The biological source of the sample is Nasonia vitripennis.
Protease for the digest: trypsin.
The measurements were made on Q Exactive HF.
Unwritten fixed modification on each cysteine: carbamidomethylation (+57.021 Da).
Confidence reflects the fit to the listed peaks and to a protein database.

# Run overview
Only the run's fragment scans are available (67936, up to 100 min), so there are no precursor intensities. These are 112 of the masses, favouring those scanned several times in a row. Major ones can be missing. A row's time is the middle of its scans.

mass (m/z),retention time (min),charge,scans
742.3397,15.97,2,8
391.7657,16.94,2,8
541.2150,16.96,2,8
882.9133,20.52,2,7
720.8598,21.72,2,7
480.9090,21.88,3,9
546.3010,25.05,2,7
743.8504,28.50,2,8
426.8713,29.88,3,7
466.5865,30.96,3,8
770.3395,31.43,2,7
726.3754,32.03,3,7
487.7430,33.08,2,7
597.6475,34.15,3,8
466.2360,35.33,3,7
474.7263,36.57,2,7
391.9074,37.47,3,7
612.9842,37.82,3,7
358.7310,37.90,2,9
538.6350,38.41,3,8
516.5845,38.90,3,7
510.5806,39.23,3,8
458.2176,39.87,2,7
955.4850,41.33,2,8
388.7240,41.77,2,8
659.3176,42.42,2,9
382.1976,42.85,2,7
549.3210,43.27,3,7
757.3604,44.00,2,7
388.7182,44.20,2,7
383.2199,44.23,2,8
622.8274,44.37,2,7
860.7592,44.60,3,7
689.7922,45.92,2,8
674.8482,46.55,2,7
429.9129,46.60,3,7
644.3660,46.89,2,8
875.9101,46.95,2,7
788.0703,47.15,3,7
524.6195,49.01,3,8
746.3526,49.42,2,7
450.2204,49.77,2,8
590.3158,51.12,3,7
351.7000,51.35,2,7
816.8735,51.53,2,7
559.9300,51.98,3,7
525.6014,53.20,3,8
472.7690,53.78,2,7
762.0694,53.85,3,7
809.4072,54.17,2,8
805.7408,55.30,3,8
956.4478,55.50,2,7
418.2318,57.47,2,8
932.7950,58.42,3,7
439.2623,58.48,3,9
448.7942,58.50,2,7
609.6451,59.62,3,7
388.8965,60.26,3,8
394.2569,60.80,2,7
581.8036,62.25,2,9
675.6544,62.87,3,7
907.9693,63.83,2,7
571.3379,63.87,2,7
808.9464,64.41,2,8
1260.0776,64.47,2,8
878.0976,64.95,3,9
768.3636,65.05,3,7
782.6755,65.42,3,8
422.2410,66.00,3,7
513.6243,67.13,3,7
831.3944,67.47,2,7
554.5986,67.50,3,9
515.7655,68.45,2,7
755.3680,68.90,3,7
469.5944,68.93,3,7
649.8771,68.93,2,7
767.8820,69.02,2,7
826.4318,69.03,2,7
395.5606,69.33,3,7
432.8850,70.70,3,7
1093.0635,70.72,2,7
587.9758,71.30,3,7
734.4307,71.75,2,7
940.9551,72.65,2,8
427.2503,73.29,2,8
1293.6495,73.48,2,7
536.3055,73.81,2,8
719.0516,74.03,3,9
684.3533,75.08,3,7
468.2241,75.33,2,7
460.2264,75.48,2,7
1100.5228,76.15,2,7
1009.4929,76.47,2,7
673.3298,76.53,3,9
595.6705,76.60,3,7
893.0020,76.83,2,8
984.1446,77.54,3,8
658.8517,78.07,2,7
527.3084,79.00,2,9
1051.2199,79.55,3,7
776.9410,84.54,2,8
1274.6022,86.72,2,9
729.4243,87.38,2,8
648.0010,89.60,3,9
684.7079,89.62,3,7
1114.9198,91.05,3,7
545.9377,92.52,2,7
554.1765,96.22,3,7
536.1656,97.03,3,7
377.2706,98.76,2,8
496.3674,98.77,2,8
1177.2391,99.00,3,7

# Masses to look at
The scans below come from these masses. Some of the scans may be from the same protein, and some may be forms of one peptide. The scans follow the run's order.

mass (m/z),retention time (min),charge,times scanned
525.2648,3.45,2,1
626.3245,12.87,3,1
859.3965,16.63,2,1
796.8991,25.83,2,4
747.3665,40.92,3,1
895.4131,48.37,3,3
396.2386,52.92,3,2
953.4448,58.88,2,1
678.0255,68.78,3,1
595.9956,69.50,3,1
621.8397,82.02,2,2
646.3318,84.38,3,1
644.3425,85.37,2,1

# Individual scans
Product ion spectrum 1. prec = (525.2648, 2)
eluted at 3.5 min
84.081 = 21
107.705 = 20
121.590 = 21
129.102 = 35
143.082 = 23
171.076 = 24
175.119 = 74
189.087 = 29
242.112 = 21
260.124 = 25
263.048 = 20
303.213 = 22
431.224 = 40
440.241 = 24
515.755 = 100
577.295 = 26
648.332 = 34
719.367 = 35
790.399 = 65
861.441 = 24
Interpreted peaks: 175.119 = y1; 790.399 = y7; 431.224 = y8 2+; 719.367 = y6; 648.332 = y5; 189.087 = b2; 577.295 = y4; 260.124 = b3; 440.241 = y3; 861.441 = y8; 171.076 = b2-H2O; 143.082 = int(AA); 242.112 = b3-H2O
Suggested sequence: STAAAAHHQR
ID confidence: 99%
From: Ankyrin repeat domain-containing protein 12 (A0A7M7Q231)

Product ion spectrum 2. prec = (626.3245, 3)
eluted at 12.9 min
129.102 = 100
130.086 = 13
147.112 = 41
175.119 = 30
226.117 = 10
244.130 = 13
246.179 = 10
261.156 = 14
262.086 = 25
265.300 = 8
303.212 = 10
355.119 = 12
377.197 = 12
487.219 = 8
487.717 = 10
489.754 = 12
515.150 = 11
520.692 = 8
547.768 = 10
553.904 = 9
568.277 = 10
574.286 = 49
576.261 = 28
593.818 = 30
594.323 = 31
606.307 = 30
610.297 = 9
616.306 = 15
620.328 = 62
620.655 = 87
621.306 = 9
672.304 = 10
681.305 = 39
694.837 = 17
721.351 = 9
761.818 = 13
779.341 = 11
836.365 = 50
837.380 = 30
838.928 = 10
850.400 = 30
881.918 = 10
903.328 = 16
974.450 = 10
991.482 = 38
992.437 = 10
Interpreted peaks: nothing assigned
Suggested sequence: unidentified
A peptide near this m/z would explain some peaks: CGHCPAGYHGNGVSCSR (3+, m/z 625.92): 175.119 = y1; 355.119 = b3; 515.150 = b4; 779.341 = y7; 836.365 = y8; 903.328 = b8

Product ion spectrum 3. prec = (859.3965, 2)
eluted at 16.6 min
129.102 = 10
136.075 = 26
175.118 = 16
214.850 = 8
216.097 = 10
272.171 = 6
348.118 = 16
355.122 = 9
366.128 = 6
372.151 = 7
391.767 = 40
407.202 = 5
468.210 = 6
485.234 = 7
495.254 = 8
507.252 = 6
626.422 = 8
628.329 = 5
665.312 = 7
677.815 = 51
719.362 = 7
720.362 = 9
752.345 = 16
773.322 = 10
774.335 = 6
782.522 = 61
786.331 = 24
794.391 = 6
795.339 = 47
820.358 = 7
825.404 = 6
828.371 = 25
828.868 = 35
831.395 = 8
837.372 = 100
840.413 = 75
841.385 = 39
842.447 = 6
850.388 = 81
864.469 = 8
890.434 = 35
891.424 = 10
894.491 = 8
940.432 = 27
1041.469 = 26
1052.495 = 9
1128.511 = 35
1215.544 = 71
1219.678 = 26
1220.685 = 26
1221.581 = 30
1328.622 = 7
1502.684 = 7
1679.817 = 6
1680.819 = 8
Interpreted peaks: 850.388 = precursor-H2O 2+; 1215.544 = y13; 1128.511 = y12; 940.432 = y10; 1041.469 = y11; 175.118 = y1; 752.345 = y8; 216.097 = b2; 1502.684 = y16; 1328.622 = y14; 485.234 = b5-H2O; 665.312 = y7; 372.151 = b4-H2O; 507.252 = y5
Suggested sequence: QSSSLSSTTSSSASASSR
ID confidence: 99%
From: Ankyrin repeat domain-containing protein 12 (A0A7M7Q231)

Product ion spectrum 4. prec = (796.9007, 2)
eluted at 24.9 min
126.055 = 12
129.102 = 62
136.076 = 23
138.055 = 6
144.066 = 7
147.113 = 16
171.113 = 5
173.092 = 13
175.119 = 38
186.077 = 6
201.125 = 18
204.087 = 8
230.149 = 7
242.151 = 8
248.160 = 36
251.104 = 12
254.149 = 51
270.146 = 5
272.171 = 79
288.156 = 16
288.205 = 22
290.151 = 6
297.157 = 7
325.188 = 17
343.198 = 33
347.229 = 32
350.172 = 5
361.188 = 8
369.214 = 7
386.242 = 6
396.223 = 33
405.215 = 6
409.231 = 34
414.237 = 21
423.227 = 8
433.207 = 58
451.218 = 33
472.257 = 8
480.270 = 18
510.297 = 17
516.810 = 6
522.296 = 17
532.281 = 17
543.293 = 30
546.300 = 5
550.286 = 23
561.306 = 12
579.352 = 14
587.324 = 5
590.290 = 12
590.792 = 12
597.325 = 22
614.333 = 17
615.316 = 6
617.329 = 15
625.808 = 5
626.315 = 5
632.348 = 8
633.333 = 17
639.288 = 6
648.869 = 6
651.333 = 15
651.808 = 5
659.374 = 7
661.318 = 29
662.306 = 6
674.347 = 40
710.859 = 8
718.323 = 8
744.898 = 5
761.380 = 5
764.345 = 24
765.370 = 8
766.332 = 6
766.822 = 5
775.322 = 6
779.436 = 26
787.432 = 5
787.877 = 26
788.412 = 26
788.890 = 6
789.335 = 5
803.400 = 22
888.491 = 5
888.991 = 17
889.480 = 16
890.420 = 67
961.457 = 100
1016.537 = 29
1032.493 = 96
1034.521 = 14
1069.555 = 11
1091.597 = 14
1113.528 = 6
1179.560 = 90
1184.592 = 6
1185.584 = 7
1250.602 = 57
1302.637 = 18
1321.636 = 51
Interpreted peaks: 961.457 = y9; 1032.493 = y10; 1179.560 = y11; 272.171 = y2; 890.420 = y8; 1250.602 = y12; 254.149 = b3-H2O; 1321.636 = b14; 674.347 = y6; 175.119 = y1; 409.231 = y3; 396.223 = b5-H2O; 343.198 = b4; 543.293 = b6-H2O; 661.318 = b14 2+; 803.400 = y7; 414.237 = b5; 480.270 = y4; 201.125 = int(TV); 325.188 = b4-H2O; 614.333 = b7-H2O; 617.329 = y5; 173.092 = b2; 590.792 = y11 2+ 13C; 590.290 = y11 2+; 561.306 = b6; 710.859 = y14 2+; 242.151 = int(VAA); 361.188 = int(AAFA); 632.348 = b7; 386.242 = a5; 1113.528 = b12; 1184.592 = b13; 290.151 = int(AAF); 626.315 = y12 2+ 13C; 171.113 = int(VA); 625.808 = y12 2+; 761.380 = y15 2+
Suggested sequence: ATVAAFAASEGHAHPR
ID confidence: 99%
From: Protein lin-7 homolog (100122378, A0A7M7H8D9)

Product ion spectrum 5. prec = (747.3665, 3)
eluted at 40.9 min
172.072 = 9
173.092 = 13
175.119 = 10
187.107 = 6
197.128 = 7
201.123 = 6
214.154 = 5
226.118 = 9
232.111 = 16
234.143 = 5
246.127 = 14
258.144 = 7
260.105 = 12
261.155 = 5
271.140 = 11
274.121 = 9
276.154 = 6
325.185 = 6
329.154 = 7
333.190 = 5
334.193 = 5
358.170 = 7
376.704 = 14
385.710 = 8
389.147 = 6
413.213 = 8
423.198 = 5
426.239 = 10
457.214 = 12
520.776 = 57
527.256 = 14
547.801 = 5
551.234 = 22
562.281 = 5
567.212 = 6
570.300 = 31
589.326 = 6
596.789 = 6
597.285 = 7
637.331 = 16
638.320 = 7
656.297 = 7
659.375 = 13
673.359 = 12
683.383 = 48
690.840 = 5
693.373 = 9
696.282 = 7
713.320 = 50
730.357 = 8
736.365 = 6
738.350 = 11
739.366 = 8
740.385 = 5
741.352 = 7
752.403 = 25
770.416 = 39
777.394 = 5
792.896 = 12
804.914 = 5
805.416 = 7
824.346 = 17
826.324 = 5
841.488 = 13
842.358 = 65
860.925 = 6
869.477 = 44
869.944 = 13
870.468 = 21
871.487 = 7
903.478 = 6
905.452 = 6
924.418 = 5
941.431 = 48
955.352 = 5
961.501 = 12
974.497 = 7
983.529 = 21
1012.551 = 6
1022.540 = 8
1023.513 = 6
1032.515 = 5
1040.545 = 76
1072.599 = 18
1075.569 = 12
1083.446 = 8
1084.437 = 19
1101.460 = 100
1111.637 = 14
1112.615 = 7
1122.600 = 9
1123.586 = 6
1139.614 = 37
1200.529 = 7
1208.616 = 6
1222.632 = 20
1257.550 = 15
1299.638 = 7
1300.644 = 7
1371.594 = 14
Interpreted peaks: 1101.460 = y9; 1040.545 = b10; 842.358 = y7; 520.776 = b10 2+; 713.320 = y6; 683.383 = b6; 941.431 = y8; 869.477 = b8; 770.416 = b7; 1139.614 = b11; 570.300 = b5; 752.403 = b7-H2O; 551.234 = y9 2+; 983.529 = b9; 1084.437 = y9-NH3; 824.346 = y7-H2O; 232.111 = int(VC-CO); 1257.550 = y11; 527.256 = y4; 1371.594 = y12; 376.704 = b7-H2O 2+; 841.488 = a8; 792.896 = b15 2+; 457.214 = b4; 260.105 = int(VC); 271.140 = int(VNG); 426.239 = b8-H2O 2+; 172.072 = int(NG); 1083.446 = y9-H2O; 1022.540 = b10-H2O; 385.710 = b7 2+; 413.213 = y3; 656.297 = y5; 329.154 = b3; 258.144 = y2-H2O; 741.352 = precursor-H2O 3+; 358.170 = int(SVNG); 1200.529 = y10; 1300.644 = b12 13C; 1299.638 = b12; 389.147 = int(CVE); 1012.551 = a10; 201.123 = int(LS); 276.154 = y2; 1023.513 = b10-NH3; 187.107 = int(SV); 333.190 = b6-H2O 2+
Suggested sequence: RGDQLLSVNGVCVEGENHEK
ID confidence: 90%
From: Protein lin-7 homolog (100122378, A0A7M7H8D9)

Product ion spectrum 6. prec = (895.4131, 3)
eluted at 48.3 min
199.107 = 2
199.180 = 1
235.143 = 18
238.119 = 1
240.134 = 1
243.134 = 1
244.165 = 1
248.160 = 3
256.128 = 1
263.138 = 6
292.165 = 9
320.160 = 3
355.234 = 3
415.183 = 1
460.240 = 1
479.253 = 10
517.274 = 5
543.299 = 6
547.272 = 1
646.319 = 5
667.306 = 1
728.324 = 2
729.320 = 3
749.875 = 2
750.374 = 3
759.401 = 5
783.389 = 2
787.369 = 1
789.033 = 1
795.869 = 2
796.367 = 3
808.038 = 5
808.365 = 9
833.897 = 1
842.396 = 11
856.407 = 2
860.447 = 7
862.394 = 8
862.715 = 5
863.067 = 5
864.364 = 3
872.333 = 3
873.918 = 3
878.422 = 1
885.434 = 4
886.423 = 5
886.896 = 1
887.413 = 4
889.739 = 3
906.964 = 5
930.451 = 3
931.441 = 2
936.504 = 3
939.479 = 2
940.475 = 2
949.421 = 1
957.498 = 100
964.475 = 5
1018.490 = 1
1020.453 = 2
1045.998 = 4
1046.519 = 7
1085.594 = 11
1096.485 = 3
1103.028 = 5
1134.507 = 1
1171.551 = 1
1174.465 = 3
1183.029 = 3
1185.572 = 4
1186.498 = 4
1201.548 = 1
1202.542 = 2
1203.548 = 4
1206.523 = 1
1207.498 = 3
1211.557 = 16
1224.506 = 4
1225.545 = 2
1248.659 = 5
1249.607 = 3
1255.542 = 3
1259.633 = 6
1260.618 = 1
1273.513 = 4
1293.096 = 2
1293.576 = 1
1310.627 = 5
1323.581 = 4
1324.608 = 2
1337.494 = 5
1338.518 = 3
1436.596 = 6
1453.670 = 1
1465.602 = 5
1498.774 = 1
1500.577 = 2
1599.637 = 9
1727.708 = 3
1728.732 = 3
Interpreted peaks: nothing assigned
Suggested sequence: no confident match

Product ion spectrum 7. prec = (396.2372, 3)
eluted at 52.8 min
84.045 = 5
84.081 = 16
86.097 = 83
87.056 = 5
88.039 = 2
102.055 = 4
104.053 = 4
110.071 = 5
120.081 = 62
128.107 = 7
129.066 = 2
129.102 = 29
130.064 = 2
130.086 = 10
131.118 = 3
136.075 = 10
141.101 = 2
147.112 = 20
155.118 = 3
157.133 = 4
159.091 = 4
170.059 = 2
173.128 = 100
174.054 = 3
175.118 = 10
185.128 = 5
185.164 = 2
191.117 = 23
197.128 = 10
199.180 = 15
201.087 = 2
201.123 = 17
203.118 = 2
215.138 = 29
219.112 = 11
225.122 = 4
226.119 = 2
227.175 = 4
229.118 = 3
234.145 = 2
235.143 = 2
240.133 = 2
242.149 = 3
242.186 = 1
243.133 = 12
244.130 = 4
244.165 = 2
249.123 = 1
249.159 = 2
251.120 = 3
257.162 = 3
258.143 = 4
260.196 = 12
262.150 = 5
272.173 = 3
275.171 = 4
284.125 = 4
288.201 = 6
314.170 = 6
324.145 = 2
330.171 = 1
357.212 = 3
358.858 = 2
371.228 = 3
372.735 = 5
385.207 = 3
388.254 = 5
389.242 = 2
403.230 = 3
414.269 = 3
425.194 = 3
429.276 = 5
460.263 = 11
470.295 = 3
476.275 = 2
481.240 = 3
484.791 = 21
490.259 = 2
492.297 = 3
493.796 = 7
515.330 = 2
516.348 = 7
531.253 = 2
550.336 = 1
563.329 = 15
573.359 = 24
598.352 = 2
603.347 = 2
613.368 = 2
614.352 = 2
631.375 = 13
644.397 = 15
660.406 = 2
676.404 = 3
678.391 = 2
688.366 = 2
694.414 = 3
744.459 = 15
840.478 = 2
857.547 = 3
Interpreted peaks: 173.128 = a2; 86.097 = imm L/I; 129.102 = y1-H2O; 215.138 = int(IE-CO); 484.791 = y8-H2O 2+; 147.112 = y1; 201.123 = b2; 84.081 = imm K-NH3; 744.459 = y6; 199.180 = int(LL-CO); 631.375 = y5; 243.133 = int(IE); 130.086 = y1-NH3; 516.348 = y4; 493.796 = y8 2+; 372.735 = y6 2+; 429.276 = y7 2+; 84.045 = imm E-H2O; 388.254 = y3; 225.122 = int(IE-H2O); 227.175 = int(LL); 258.143 = y2-NH3; 102.055 = imm E; 275.171 = y2; 244.130 = int(DK); 357.212 = int(LDK); 257.162 = y2-H2O; 857.547 = y7; 242.149 = int(LQ); 470.295 = int(LLDK); 229.118 = int(LD); 371.228 = y3-NH3; 614.352 = y5-NH3; 88.039 = imm D; 613.368 = y5-H2O; 550.336 = y9 2+; 242.186 = int(KL)
Suggested sequence: SIELLDKLQK
ID confidence: 90%
From: Protein lin-7 homolog (100122378, A0A7M7H8D9)

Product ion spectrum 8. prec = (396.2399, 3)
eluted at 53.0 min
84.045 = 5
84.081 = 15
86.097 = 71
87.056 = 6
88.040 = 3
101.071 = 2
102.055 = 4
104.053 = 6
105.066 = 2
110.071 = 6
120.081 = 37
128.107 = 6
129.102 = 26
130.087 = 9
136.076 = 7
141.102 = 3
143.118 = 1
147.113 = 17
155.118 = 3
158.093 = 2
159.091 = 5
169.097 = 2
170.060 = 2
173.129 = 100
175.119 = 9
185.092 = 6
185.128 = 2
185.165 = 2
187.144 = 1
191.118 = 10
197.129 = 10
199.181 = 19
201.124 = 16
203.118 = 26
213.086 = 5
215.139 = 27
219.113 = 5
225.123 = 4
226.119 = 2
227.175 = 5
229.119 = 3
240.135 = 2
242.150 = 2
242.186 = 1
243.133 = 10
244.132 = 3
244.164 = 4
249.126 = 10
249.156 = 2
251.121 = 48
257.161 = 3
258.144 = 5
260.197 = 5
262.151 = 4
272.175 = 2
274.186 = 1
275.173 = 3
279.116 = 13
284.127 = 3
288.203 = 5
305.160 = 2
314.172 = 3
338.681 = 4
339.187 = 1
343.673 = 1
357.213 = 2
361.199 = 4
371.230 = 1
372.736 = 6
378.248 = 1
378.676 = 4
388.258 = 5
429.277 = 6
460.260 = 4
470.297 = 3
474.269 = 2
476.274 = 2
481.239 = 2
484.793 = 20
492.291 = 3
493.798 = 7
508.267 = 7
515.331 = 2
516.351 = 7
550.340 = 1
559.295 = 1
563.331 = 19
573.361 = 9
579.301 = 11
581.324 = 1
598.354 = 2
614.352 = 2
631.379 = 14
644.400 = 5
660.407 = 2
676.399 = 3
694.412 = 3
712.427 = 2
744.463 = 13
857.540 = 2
Same precursor as scan 7 and at about the same time. Recurring here: that scan's y4, y5, y6, y6 2+, y7, y7 2+, y8 2+ and y9 2+.
Interpreted peaks: 173.129 = a2; 86.097 = imm L/I; 129.102 = y1-H2O; 484.793 = y8-H2O 2+; 147.113 = y1; 201.124 = b2; 84.081 = imm K-NH3; 631.379 = y5; 744.463 = y6; 130.087 = y1-NH3; 493.798 = y8 2+; 516.351 = y4; 429.277 = y7 2+; 372.736 = y6 2+; 388.258 = y3; 84.045 = imm E-H2O; 258.144 = y2-NH3; 102.055 = imm E; 275.173 = y2; 88.040 = imm D; 257.161 = y2-H2O; 470.297 = int(LLDK); 614.352 = y5-NH3; 101.071 = imm Q; 357.213 = int(LDK); 857.540 = y7; 550.340 = y9 2+; 371.230 = y3-NH3
Suggested sequence: SIELLDKLQK
ID confidence: 99%
From: Protein lin-7 homolog (100122378, A0A7M7H8D9)

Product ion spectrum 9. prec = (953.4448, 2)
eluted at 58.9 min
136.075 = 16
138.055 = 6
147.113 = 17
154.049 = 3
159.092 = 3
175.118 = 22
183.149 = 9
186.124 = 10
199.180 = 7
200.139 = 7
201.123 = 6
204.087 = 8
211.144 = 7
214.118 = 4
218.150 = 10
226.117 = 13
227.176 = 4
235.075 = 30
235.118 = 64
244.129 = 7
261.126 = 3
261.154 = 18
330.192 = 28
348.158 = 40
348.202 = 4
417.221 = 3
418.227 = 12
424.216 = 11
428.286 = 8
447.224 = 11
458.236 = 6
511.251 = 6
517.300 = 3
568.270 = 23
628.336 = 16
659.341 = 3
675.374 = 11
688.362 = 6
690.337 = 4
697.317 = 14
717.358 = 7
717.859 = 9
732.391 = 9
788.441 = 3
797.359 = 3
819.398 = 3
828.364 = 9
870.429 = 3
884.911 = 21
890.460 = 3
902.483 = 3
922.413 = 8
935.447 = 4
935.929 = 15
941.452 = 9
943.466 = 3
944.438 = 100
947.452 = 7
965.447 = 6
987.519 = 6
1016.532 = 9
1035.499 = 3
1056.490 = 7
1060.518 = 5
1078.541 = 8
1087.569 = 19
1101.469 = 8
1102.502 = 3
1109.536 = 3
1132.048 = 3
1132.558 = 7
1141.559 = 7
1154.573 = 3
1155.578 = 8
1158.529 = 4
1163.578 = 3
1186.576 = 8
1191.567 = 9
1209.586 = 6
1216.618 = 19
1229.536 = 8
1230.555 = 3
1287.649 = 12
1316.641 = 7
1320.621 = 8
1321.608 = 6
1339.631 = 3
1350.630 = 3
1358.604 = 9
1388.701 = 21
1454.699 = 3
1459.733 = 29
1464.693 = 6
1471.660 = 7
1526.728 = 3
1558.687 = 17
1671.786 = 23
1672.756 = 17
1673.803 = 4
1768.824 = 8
Interpreted peaks: 944.438 = precursor-H2O 2+; 235.118 = b2; 330.192 = b3-H2O; 1671.786 = y14; 568.270 = y5; 884.911 = y15 2+; 261.154 = y2; 147.113 = y1; 1558.687 = y13; 136.075 = imm Y; 697.317 = y6; 424.216 = y3; 828.364 = y7; 183.149 = int(PL-CO); 1191.567 = b10-H2O; 941.452 = y8; 1768.824 = y15; 1320.621 = b11-H2O; 1229.536 = y10; 1101.469 = y9; 1078.541 = b9; 1471.660 = y12; 244.129 = y2-NH3; 211.144 = int(PL); 947.452 = b8-H2O; 201.123 = int(LS); 511.251 = y4; 1209.586 = b10; 1321.608 = b11-NH3; 965.447 = b8; 1060.518 = b9-H2O; 348.202 = b3; 417.221 = b4-H2O; 659.341 = b6-H2O
Suggested sequence: HPLSLEQCLMEGSYNK
ID confidence: 99%
From: 26S proteasome non-ATPase regulatory subunit 8 (A0A7M7LMI2)

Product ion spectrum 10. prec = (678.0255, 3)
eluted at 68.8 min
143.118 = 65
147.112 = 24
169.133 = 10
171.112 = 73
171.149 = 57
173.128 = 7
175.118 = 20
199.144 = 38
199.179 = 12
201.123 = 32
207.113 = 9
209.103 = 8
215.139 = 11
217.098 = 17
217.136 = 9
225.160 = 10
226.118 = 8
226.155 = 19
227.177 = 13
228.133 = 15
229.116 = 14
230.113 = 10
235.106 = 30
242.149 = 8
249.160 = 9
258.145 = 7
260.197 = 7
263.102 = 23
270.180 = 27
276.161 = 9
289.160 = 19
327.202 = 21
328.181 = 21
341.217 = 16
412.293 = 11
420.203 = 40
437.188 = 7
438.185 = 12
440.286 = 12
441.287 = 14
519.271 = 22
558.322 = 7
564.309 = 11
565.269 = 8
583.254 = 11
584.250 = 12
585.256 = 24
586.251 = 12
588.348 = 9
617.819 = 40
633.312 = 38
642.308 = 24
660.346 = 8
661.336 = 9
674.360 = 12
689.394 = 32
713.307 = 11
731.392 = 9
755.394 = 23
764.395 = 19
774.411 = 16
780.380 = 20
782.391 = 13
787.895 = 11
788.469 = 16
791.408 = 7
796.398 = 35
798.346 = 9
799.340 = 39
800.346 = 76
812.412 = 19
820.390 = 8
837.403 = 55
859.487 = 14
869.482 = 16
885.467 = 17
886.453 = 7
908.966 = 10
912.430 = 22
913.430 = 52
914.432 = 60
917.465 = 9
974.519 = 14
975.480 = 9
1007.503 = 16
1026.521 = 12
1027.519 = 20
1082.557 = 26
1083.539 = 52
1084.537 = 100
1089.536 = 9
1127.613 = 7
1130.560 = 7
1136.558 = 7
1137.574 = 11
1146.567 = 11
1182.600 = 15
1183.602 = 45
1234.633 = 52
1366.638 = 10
Interpreted peaks: 171.149 = a2; 837.403 = y8; 420.203 = y4; 633.312 = y6; 199.144 = b2; 796.398 = y15 2+; 1082.557 = b10; 642.308 = int(PKTEEG); 519.271 = y5; 328.181 = b3; 327.202 = int(PKT); 780.380 = y7; 175.118 = y1; 289.160 = y3; 1007.503 = y10; 228.133 = int(GLG); 440.286 = int(LPKT); 1366.638 = y13; 917.465 = y17 2+; 1136.558 = y11
Suggested sequence: VVELPKTEEGLGFNVMGGR
ID confidence: 99%
From: Protein lin-7 homolog (100122378, A0A7M7H8D9)
Looks chimeric with: FDSTAYLPYDKLDENIK (3+, m/z 678.00): 147.112 = y1; 260.197 = y2; 263.102 = b2; 731.392 = y6; 859.487 = y7; 974.519 = y8; 1137.574 = y9; 1234.633 = y10

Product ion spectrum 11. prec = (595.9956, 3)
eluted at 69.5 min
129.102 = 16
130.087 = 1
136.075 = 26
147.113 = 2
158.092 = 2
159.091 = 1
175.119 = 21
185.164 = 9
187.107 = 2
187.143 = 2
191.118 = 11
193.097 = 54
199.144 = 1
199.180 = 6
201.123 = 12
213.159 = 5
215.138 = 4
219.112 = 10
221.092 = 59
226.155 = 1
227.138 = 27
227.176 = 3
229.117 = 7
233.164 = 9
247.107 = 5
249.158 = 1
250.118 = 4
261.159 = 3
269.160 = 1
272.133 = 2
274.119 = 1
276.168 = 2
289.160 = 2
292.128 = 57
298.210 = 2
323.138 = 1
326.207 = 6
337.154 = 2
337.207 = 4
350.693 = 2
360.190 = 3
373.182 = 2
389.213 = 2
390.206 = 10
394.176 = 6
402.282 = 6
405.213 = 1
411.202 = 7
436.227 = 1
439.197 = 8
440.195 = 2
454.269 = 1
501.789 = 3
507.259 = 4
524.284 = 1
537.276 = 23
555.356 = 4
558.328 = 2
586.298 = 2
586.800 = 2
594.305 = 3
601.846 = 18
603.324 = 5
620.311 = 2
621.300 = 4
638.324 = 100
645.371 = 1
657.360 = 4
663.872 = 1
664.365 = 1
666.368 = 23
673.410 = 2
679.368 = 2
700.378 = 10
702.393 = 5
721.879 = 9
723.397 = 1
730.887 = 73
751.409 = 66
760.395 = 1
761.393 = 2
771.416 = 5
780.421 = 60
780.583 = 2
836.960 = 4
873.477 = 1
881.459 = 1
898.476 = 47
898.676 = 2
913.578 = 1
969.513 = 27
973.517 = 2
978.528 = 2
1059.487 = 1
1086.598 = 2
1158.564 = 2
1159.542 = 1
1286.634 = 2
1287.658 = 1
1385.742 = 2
Interpreted peaks: 730.887 = y12 2+; 780.421 = y13 2+; 227.138 = b2; 666.368 = y11 2+; 175.119 = y1; 601.846 = y10 2+; 721.879 = y12-H2O 2+; 402.282 = y3; 326.207 = b3; 771.416 = y6-NH3; 657.360 = y11-H2O 2+; 836.960 = y14 2+; 337.207 = y5 2+; 501.789 = y8 2+; 298.210 = a3; 558.328 = y9 2+; 673.410 = y5; 158.092 = y1-NH3; 199.144 = a2
Suggested sequence: [Acetyl]-AIVEESLTLDRDVKR
ID confidence: 99%
From: Protein lin-7 homolog (100122378, A0A7M7H8D9)
Looks chimeric with: GYAFITFTNR (2+, m/z 595.30): 221.092 = b2; 289.160 = y2; 292.128 = b3; 390.206 = y3; 439.197 = b4; 537.276 = y4; 638.324 = y5; 751.409 = y6; 898.476 = y7; 969.513 = y8

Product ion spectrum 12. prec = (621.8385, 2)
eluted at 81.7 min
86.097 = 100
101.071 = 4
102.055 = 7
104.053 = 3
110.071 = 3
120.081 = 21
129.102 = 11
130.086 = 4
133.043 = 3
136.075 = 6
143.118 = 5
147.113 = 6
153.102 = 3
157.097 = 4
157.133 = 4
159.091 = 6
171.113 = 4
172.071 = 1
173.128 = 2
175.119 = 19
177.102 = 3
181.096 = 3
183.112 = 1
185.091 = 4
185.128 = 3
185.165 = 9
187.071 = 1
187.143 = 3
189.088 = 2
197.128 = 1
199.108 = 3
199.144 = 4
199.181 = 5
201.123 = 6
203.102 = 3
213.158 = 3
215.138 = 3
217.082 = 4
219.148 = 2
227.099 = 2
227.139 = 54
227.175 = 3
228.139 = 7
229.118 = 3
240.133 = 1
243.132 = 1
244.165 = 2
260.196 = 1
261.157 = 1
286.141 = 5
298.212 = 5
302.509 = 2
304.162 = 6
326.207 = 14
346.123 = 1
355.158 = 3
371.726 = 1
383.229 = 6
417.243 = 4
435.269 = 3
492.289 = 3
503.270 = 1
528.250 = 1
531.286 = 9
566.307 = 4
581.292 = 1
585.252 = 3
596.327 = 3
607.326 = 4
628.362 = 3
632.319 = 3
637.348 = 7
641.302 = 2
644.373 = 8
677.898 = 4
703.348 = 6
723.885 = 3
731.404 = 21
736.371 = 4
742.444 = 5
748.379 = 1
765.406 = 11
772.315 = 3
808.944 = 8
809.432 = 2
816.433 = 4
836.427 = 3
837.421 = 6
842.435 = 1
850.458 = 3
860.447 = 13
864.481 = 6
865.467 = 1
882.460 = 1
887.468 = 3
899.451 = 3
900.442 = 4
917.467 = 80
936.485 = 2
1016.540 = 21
Interpreted peaks: 86.097 = imm L/I; 917.467 = y8; 227.139 = b2; 731.404 = y6; 1016.540 = y9; 175.119 = y1; 326.207 = b3; 860.447 = y7; 129.102 = int(VG-CO); 531.286 = y4; 185.165 = int(IV-CO); 644.373 = y5; 102.055 = imm E; 383.229 = b4; 201.123 = int(SL); 304.162 = y2; 298.212 = a3; 286.141 = int(VGE); 157.097 = int(VG); 217.082 = int(ES); 199.144 = a2; 900.442 = y8-NH3; 417.243 = y3; 213.158 = int(IV); 899.451 = y8-H2O; 215.138 = int(LE-CO); 173.128 = int(SL-CO); 189.088 = int(ES-CO); 187.071 = int(GE); 183.112 = int(SL-H2O); 243.132 = int(LE); 842.435 = y7-H2O; 581.292 = b6-H2O
Suggested sequence: [Acetyl]-AIVGESLNLER
ID confidence: 99%
From: a variant or close relative of Protein lin-7 homolog (100122378, A0A7M7H8D9)

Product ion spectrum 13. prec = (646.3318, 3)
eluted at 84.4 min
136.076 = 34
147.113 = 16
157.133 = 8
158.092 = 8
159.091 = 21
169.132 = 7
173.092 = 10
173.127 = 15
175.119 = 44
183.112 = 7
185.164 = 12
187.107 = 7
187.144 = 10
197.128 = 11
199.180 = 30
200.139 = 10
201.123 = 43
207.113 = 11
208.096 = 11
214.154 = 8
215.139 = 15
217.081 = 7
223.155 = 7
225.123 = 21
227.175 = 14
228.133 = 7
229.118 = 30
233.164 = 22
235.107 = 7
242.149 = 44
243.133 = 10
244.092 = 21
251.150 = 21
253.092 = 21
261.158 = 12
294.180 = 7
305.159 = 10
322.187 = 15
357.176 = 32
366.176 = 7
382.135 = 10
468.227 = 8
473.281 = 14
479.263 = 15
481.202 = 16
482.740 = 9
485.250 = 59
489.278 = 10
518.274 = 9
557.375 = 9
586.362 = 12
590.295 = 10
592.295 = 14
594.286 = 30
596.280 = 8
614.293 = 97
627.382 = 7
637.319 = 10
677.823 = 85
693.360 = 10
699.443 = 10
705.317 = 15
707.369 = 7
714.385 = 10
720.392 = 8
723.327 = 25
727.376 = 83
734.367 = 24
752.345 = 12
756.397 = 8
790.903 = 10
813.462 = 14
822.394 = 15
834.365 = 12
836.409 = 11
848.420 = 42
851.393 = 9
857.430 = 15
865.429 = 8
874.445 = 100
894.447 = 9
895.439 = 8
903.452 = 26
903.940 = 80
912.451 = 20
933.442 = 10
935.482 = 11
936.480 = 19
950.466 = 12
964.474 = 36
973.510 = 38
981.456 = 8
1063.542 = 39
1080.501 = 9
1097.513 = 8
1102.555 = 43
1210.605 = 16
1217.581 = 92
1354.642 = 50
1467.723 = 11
Interpreted peaks: 874.445 = y6; 614.293 = y4; 1217.581 = y9; 677.823 = y10 2+; 727.376 = y5; 903.940 = y14-NH3 2+; 485.250 = y3; 1354.642 = y10; 175.119 = y1; 242.149 = b2; 201.123 = int(DI-CO); 1102.555 = y8; 848.420 = y13 2+; 1063.542 = b9; 973.510 = y7; 964.474 = b8; 136.076 = imm Y; 357.176 = b3; 229.118 = int(DI); 199.180 = int(IL-CO); 903.452 = y14-H2O 2+; 734.367 = y11 2+; 233.164 = int(FL-CO); 244.092 = int(QD); 251.150 = int(LH); 225.123 = b2-NH3; 253.092 = int(HD); 912.451 = y14 2+; 936.480 = a8; 1210.605 = b10; 481.202 = int(HDEV); 322.187 = y2; 215.139 = int(LE-CO); 479.263 = int(DILH); 227.175 = int(IL); 261.158 = int(FL); 1467.723 = y11; 790.903 = y12 2+; 243.133 = int(LE); 382.135 = int(HDE); 305.159 = y2-NH3; 482.740 = b8 2+; 596.280 = y4-H2O; 468.227 = y3-NH3; 214.154 = a2; 158.092 = y1-NH3; 223.155 = int(LH-CO); 366.176 = int(LHD)
Suggested sequence: IQDILHDEVFLEYFR
ID confidence: 99%
From: phytanoyl-CoA dioxygenase (100118569, A0A7M7Q1M3)

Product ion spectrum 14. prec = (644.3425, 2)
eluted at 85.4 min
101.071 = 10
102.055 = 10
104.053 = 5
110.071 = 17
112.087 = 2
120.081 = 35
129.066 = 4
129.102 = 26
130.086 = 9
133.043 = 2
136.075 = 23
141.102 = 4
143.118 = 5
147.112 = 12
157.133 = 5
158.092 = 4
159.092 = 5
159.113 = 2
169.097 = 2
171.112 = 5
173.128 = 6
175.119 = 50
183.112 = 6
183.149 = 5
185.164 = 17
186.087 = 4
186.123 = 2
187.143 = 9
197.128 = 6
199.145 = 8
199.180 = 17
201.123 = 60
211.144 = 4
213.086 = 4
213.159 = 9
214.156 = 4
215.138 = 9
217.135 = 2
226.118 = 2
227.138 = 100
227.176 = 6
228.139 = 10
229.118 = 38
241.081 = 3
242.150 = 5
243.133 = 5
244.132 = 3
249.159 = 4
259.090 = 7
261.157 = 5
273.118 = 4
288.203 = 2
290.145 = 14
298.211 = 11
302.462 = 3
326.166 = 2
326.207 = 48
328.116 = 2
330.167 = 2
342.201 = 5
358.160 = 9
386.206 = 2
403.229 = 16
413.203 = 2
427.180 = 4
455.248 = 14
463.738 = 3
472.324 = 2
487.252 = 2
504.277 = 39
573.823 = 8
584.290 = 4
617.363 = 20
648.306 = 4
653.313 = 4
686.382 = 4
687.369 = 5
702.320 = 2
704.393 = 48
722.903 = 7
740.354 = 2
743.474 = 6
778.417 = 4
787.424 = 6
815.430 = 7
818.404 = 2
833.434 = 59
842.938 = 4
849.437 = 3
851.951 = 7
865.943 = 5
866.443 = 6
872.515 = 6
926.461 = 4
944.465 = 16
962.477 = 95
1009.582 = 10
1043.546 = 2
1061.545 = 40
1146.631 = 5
Against scan 11, the neutral mass is about 498.29 Da lighter. Recurring here: that scan's b2, b3 and y1.
Interpreted peaks: 227.138 = b2; 962.477 = y8; 201.123 = int(SL); 833.434 = y7; 175.119 = y1; 704.393 = y6; 326.207 = b3; 1061.545 = y9; 504.277 = y4; 229.118 = int(VE); 617.363 = y5; 185.164 = int(IV-CO); 944.465 = y8-H2O; 403.229 = y3; 290.145 = y2; 455.248 = b4; 298.211 = a3; 102.055 = imm E; 187.143 = int(LT-CO); 213.159 = int(IV); 358.160 = int(VEE); 215.138 = int(LT); 199.145 = a2; 815.430 = y7-H2O; 259.090 = int(EE); 183.112 = int(SL-H2O); 197.128 = int(LT-H2O); 173.128 = int(SL-CO); 342.201 = int(IVE); 687.369 = y6-NH3; 158.092 = y1-NH3; 273.118 = y2-NH3; 686.382 = y6-H2O; 653.313 = b6-H2O; 584.290 = b5; 241.081 = int(EE-H2O); 487.252 = y4-NH3; 386.206 = y3-NH3; 112.087 = imm R-NH3; 330.167 = int(ESL)
Suggested sequence: [Acetyl]-AIVEESLTLDR
ID confidence: 99%
From: Protein lin-7 homolog (100122378, A0A7M7H8D9)

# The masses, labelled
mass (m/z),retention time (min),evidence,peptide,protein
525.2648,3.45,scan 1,STAAAAHHQR,Ankyrin repeat domain-containing protein 12 (A0A7M7Q231)
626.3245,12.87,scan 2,unknown,-
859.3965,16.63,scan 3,QSSSLSSTTSSSASASSR,Ankyrin repeat domain-containing protein 12 (A0A7M7Q231)
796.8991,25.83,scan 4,ATVAAFAASEGHAHPR,Protein lin-7 homolog (A0A7M7H8D9)
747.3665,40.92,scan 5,RGDQLLSVNGVCVEGENHEK,Protein lin-7 homolog (A0A7M7H8D9)
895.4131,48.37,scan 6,unknown,-
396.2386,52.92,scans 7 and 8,SIELLDKLQK,Protein lin-7 homolog (A0A7M7H8D9)
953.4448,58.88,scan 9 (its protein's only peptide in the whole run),HPLSLEQCLMEGSYNK,26S proteasome non-ATPase regulatory subunit 8 (A0A7M7LMI2) (rests on one peptide)
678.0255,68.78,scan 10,VVELPKTEEGLGFNVMGGR,Protein lin-7 homolog (A0A7M7H8D9)
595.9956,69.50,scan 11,[Acetyl]-AIVEESLTLDRDVKR,Protein lin-7 homolog (A0A7M7H8D9)
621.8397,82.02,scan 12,[Acetyl]-AIVGESLNLER,a variant or close relative of Protein lin-7 homolog (A0A7M7H8D9)
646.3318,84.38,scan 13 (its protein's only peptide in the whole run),IQDILHDEVFLEYFR,phytanoyl-CoA dioxygenase (A0A7M7Q1M3) (rests on one peptide)
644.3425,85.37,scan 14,[Acetyl]-AIVEESLTLDR,Protein lin-7 homolog (A0A7M7H8D9)

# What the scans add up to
- Scans 1 and 3: 2 peptides of Ankyrin repeat domain-containing protein 12 (A0A7M7Q231). These scans cover residues 778-787 and 877-894 of its 1230 residues.
- Scans 4, 5, 7, 8, 10, 11, 12 and 14: 7 peptides of Protein lin-7 homolog (100122378, A0A7M7H8D9) or of its close relatives.